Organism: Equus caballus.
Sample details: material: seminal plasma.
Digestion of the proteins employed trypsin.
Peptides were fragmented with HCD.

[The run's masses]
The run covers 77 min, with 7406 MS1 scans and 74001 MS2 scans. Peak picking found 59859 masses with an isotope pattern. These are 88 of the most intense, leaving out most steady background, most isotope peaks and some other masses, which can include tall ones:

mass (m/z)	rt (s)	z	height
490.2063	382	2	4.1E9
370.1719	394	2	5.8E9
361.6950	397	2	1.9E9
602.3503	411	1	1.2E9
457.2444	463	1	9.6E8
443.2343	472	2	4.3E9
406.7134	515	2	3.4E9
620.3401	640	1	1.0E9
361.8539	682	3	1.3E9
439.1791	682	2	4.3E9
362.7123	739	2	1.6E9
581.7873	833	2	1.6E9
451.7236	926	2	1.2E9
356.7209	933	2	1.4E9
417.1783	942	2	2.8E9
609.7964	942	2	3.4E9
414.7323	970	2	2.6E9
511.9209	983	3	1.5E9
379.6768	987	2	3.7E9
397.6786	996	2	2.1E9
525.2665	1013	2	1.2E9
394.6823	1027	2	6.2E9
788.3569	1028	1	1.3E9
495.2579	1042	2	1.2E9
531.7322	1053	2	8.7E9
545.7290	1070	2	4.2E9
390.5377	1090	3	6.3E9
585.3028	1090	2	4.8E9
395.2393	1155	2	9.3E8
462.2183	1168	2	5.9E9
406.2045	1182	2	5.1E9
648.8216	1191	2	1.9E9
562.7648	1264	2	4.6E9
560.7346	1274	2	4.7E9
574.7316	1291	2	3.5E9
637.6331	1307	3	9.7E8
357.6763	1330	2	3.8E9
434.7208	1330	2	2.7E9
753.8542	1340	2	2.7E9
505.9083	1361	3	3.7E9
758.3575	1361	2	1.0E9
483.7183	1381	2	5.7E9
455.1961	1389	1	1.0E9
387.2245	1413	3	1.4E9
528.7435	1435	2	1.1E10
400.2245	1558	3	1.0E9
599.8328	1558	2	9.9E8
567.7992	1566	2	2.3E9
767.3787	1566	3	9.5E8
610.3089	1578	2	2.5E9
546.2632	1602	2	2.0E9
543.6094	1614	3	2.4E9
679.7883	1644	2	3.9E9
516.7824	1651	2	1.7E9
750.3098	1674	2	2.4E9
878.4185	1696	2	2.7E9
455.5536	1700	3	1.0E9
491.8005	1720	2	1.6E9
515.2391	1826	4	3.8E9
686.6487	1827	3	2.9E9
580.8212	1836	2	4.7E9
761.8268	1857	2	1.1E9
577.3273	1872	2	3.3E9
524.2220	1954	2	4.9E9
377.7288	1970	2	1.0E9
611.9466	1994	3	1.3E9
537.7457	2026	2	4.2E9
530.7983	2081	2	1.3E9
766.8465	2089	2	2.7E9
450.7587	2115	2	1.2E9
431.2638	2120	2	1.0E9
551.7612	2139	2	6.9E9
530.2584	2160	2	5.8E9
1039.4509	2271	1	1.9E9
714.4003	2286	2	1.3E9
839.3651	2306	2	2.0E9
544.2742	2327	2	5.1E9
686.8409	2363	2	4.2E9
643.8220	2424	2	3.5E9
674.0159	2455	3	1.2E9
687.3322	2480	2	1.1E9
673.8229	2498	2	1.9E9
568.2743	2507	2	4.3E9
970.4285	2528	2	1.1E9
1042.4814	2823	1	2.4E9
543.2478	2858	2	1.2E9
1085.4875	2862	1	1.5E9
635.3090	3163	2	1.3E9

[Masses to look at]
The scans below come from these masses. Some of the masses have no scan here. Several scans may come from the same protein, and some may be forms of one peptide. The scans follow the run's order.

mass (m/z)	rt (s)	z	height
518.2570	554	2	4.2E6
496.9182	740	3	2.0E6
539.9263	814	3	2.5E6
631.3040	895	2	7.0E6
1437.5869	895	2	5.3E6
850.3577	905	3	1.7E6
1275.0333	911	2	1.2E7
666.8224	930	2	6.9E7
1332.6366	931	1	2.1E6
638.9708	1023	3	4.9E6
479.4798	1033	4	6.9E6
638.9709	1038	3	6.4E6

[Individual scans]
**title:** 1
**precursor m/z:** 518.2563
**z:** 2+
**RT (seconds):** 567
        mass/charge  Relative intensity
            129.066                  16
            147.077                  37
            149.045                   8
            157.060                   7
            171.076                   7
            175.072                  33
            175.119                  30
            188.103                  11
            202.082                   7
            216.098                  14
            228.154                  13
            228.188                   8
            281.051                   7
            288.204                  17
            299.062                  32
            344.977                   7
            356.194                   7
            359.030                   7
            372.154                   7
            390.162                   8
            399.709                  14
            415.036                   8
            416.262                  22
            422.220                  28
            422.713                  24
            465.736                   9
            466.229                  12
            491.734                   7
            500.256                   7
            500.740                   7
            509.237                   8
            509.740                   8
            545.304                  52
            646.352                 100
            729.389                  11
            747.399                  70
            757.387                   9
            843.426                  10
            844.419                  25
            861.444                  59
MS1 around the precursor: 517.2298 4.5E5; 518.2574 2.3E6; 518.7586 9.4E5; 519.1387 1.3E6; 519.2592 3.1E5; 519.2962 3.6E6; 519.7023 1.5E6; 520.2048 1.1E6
Best candidate: SSNTTEQIR, 99%
Source protein: Superoxide dismutase [Cu-Zn] (SOD3, A0A9L0SUY6)
Fragment ions:
- a2, 147.077
- b2-18, 157.060
- b2, 175.072
- y1, 175.119
- internal NT-28, 188.103
- internal SN, 202.082
- internal NT, 216.098
- y2, 288.204
- b4-18, 372.154
- b4, 390.162
- y3, 416.262
- y7-18^2, 422.220
- y7-17^2, 422.713
- y8-18^2, 465.736
- y8-17^2, 466.229
- precursor-17^2, 509.740
- y4, 545.304
- y5, 646.352
- y6-18, 729.389
- y6, 747.399
- y7-18, 843.426
- y7-17, 844.419
- y7, 861.444

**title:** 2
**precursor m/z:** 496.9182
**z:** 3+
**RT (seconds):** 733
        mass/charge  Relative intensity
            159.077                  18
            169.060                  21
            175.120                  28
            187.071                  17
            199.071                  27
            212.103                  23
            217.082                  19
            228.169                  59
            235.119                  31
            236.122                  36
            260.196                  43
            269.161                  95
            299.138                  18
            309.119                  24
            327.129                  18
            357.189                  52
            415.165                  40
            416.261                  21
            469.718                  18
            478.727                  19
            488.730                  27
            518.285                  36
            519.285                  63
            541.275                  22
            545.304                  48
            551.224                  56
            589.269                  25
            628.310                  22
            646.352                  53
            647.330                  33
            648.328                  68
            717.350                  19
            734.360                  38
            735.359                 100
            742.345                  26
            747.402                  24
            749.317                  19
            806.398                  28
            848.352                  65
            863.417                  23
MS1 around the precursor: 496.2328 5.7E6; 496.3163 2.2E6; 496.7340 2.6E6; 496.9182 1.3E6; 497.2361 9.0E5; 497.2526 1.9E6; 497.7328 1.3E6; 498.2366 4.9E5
Relative to scan 1, this peptide measures about 453.23 Da heavier. The peaks in common include that scan's y1, y3, y4, y5 and y6. Shifted by that mass: scan 1's b2 to 628.310 (b6 here).
Best candidate: RAEPSSNTTEQIR, 99%
Source protein: Superoxide dismutase [Cu-Zn] (SOD3, A0A9L0SUY6)
Fragment ions:
- y1, 175.120
- b3, 357.189
- y3, 416.261
- b5, 541.275
- y4, 545.304
- b6, 628.310
- y5, 646.352
- b7, 742.345
- y6, 747.402

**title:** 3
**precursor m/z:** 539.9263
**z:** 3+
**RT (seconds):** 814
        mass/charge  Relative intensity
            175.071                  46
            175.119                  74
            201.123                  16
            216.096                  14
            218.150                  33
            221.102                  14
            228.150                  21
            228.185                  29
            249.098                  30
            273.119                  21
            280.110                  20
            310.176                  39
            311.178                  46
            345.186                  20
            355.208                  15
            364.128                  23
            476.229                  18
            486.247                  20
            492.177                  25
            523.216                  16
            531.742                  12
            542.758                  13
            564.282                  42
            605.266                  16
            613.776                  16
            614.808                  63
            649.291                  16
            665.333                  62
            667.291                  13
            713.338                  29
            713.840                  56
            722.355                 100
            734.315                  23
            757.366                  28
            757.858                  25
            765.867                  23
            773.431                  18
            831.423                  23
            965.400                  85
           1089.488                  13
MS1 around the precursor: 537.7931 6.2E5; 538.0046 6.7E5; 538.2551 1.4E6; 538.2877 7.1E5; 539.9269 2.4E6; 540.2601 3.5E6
Best candidate: SSNTTEQIRDMHAK, 99%
Source protein: Superoxide dismutase [Cu-Zn] (SOD3, A0A9L0SUY6)
Fragment ions:
- b2, 175.071
- y2-17, 201.123
- internal NT, 216.096
- y2, 218.150
- y3, 355.208
- y4, 486.247
- y9^2, 564.282
- y10^2, 614.808
- y11^2, 665.333
- y12-18^2, 713.338
- y12-17^2, 713.840
- y12^2, 722.355
- y6, 757.366
- y13^2, 765.867

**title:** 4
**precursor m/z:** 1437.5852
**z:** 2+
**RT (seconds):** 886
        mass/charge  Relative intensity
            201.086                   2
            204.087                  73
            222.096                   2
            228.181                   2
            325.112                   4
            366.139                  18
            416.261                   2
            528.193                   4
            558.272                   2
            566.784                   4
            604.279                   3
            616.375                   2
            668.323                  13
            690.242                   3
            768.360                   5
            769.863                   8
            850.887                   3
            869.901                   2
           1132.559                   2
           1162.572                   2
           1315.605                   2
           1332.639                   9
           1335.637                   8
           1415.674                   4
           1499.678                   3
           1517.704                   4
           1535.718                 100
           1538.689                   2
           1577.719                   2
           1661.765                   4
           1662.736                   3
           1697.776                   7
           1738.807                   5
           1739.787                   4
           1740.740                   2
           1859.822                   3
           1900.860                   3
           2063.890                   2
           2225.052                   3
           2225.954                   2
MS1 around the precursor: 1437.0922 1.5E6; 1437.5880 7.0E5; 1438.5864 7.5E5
Best candidate: unassigned

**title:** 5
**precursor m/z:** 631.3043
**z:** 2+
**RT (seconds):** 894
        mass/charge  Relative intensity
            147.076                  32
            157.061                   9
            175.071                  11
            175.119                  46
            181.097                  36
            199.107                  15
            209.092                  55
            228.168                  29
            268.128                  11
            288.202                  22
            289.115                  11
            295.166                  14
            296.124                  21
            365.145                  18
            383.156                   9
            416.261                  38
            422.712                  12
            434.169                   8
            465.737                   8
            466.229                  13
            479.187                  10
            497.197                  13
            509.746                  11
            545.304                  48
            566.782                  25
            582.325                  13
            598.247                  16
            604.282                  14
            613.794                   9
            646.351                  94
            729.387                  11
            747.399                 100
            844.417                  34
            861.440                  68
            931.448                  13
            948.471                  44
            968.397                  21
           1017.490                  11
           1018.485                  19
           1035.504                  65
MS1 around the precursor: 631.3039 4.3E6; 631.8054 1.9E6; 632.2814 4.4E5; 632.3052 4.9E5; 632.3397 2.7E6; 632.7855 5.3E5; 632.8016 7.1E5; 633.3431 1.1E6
Relative to scan 1, the neutral mass is about 226.10 Da heavier. The peaks in common include scan 1's y1, y2, y3, y4, y5, y6 and y7.
Best candidate: EPSSNTTEQIR, 99%
Source protein: Superoxide dismutase [Cu-Zn] (SOD3, A0A9L0SUY6)
Fragment ions:
- internal SS-28, 147.076
- internal SS-18, 157.061
- internal SS, 175.071
- y1, 175.119
- a2, 199.107
- b2-18, 209.092
- y2, 288.202
- internal SSN, 289.115
- b3-18, 296.124
- b4-18, 383.156
- y3, 416.261
- y7-17^2, 422.712
- y8-18^2, 465.737
- y8-17^2, 466.229
- b5-18, 497.197
- y9-17^2, 509.746
- y4, 545.304
- y10^2, 566.782
- b6-18, 598.247
- y5, 646.351
- y6-18, 729.387
- y6, 747.399
- y7-17, 844.417
- y7, 861.440
- y8-17, 931.448
- y8, 948.471
- y9-18, 1017.490
- y9-17, 1018.485
- y9, 1035.504

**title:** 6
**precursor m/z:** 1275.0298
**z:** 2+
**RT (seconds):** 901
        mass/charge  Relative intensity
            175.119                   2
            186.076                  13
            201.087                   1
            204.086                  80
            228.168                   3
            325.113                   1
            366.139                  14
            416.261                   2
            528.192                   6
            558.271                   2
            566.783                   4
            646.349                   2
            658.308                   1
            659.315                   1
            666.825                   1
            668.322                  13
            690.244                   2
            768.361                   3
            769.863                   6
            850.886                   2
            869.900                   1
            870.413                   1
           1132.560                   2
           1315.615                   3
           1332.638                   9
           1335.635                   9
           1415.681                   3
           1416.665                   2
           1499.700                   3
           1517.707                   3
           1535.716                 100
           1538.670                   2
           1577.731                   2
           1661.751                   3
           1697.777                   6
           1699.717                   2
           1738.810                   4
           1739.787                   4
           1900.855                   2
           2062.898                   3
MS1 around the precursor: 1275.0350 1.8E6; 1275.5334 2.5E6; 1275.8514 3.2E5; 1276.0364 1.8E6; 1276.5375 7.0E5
Best candidate: AEPSSN[+1216.4229]TTEQIR, 90%
Source protein: Superoxide dismutase [Cu-Zn] (SOD3, A0A9L0SUY6)
Fragment ions:
- y1, 175.119
- oxonium HexNAc-H2O, 186.076
- b2, 201.087
- oxonium HexNAc, 204.086
- oxonium HexHexNAc, 366.139
- y3, 416.261
- oxonium Hex2HexNAc, 528.192
- y10-17^2, 558.271
- y10^2, 566.783
- y5, 646.349
- Y0^2, 666.825
- Y1^2, 768.361
- Y2^2, 869.900
- y10, 1132.560
- Y0, 1332.638
- Y1, 1535.716
- Y2, 1738.810
- Y3, 1900.855
- Y4, 2062.898

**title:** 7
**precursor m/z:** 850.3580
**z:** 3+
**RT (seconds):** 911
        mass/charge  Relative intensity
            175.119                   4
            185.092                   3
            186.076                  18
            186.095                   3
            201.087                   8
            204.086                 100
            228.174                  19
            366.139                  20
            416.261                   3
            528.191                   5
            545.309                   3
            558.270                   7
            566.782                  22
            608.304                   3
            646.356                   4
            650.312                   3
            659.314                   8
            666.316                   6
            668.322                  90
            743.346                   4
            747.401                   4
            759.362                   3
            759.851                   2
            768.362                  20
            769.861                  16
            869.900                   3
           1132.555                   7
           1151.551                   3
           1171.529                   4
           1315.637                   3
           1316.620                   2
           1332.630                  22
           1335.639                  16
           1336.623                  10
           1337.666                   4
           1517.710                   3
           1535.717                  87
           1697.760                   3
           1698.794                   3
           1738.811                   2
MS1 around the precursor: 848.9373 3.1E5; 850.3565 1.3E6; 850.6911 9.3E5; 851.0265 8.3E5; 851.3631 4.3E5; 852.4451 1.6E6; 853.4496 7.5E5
Best candidate: AEPSSN[+1216.4229]TTEQIR, 90%
Source protein: Superoxide dismutase [Cu-Zn] (SOD3, A0A9L0SUY6)
Fragment ions:
- y1, 175.119
- internal PS, 185.092
- oxonium HexNAc-H2O, 186.076
- b2, 201.087
- oxonium HexNAc, 204.086
- oxonium HexHexNAc, 366.139
- y3, 416.261
- oxonium Hex2HexNAc, 528.191
- y4, 545.309
- y10-17^2, 558.270
- y10^2, 566.782
- y5, 646.356
- y6, 747.401
- Y1^2, 768.362
- Y2^2, 869.900
- y10, 1132.555
- Y0, 1332.630
- Y1, 1535.717
- Y2, 1738.811

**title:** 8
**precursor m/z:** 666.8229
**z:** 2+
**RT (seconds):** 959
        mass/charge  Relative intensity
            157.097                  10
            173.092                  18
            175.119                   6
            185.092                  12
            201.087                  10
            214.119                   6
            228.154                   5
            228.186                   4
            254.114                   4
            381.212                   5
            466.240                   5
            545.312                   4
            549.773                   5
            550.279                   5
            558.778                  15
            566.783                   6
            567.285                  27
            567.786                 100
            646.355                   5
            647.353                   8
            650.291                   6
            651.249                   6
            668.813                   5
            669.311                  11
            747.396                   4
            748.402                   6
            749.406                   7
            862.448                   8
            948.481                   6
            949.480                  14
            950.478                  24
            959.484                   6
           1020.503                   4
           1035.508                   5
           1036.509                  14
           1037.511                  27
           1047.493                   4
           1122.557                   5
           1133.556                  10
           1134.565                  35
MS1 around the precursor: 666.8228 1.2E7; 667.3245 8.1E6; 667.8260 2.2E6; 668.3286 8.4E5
Compared with scan 5, this peptide measures about 71.04 Da heavier. Shared peaks include scan 5's y1, y4, y5, y6, y8, y9 and y10^2.
Best candidate: AEPSSNTTEQIR, 90%
Source protein: Superoxide dismutase [Cu-Zn] (SOD3, A0A9L0SUY6)
Fragment ions:
- a2, 173.092
- y1, 175.119
- b2, 201.087
- y4, 545.312
- y10^2, 566.783
- y5, 646.355
- y6, 747.396
- y8, 948.481
- y9, 1035.508

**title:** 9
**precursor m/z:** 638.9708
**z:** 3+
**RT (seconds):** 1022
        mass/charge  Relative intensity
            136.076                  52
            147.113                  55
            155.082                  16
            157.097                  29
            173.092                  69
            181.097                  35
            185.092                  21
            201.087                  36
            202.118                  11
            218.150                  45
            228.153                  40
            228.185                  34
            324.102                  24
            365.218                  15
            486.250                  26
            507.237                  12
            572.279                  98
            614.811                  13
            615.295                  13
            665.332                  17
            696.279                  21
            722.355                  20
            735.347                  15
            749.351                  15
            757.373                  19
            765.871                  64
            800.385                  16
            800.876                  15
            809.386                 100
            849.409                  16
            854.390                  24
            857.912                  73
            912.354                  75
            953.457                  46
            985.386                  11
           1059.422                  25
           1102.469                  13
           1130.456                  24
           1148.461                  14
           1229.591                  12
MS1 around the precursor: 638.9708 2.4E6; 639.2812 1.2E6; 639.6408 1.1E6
Compared with scan 3, this peptide measures about 297.13 Da heavier. Shared peaks include scan 3's y2, y4, y6, y10^2, y11^2, y12^2 and y13^2.
Best candidate: AEPSSNTTEQIRDMHAK, 99%
Source protein: Superoxide dismutase [Cu-Zn] (SOD3, A0A9L0SUY6)
Fragment ions:
- y1, 147.113
- internal PS-28, 157.097
- a2, 173.092
- internal PS, 185.092
- b2, 201.087
- y2, 218.150
- y4, 486.250
- y15^3, 572.279
- y10^2, 614.811
- y16^3, 615.295
- y11^2, 665.332
- y12^2, 722.355
- y6, 757.373
- y13^2, 765.871
- y14-18^2, 800.385
- y14-17^2, 800.876
- y14^2, 809.386
- y15^2, 857.912

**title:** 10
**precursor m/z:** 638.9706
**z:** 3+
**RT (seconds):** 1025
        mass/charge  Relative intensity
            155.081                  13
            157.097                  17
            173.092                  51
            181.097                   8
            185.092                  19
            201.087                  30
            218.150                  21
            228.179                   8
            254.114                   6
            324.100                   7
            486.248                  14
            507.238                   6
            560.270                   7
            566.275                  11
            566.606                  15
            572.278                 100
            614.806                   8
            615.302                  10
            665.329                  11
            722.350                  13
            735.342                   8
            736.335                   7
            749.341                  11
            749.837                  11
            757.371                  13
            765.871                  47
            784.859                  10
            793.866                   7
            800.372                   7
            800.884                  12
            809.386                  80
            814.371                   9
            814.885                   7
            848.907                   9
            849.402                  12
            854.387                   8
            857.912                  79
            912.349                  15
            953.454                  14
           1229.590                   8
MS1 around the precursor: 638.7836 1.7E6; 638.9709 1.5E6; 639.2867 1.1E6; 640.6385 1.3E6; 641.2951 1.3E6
Same precursor as scan 9 and at about the same time. The peaks in common include scan 9's y6, y10^2, y11^2, y12^2, y13^2, y14^2, y15^2 and y15^3.
Best candidate: AEPSSNTTEQIRDMHAK, 99%
Source protein: Superoxide dismutase [Cu-Zn] (SOD3, A0A9L0SUY6)
Fragment ions:
- internal PS-28, 157.097
- a2, 173.092
- internal PS, 185.092
- b2, 201.087
- y2, 218.150
- y4, 486.248
- y15^3, 572.278
- y10^2, 614.806
- y10^2 iso1, 615.302
- y11^2, 665.329
- y12^2, 722.350
- y6, 757.371
- y13^2, 765.871
- y14-18^2, 800.372
- y14^2, 809.386
- y15-18^2, 848.907
- y15-17^2, 849.402
- y15^2, 857.912

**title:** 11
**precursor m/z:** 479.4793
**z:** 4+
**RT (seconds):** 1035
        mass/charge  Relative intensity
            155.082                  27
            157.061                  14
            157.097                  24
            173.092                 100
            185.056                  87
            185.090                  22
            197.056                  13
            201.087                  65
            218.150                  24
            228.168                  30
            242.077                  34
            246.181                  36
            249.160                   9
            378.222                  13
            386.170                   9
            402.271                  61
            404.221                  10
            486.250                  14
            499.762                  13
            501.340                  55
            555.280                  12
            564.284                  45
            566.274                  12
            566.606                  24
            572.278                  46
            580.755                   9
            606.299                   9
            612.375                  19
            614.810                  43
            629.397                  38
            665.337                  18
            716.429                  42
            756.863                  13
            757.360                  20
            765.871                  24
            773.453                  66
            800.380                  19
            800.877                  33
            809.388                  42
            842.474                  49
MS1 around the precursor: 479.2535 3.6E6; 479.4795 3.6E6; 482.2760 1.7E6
Same neutral mass as scan 10, at another charge and at about the same time. Shared peaks include scan 10's b2, y2, y4, y10^2, y11^2, y13^2, y14^2 and y15^3.
Best candidate: AEPSSNTTEQIRDMHAK, 99%
Source protein: Superoxide dismutase [Cu-Zn] (SOD3, A0A9L0SUY6)
Fragment ions:
- a2, 173.092
- b2, 201.087
- y2, 218.150
- internal PSSN, 386.170
- y4, 486.250
- y8^2, 499.762
- y9-18^2, 555.280
- y9^2, 564.284
- y15^3, 572.278
- y10-17^2, 606.299
- y10^2, 614.810
- y11^2, 665.337
- y13-18^2, 756.863
- y13-17^2, 757.360
- y13^2, 765.871
- y14-18^2, 800.380
- y14-17^2, 800.877
- y14^2, 809.388

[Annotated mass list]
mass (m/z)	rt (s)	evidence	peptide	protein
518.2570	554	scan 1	SSNTTEQIR	SOD3
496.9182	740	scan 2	RAEPSSNTTEQIR	SOD3
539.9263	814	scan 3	SSNTTEQIRDMHAK	SOD3
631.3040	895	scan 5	EPSSNTTEQIR	SOD3
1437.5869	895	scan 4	unknown	-
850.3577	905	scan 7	AEPSSN[+1216.4229]TTEQIR	SOD3
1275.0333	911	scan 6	AEPSSN[+1216.4229]TTEQIR	SOD3
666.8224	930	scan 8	AEPSSNTTEQIR	SOD3
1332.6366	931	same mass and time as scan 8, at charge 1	AEPSSNTTEQIR	SOD3
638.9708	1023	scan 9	AEPSSNTTEQIRDMHAK	SOD3
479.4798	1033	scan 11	AEPSSNTTEQIRDMHAK	SOD3
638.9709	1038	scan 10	AEPSSNTTEQIRDMHAK	SOD3

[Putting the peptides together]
- Scans 1, 2, 3, 5, 6, 7, 8, 9, 10 and 11: 6 peptides of Superoxide dismutase [Cu-Zn] (SOD3, A0A9L0SUY6). These scans cover residues 76-93 of its 296 residues.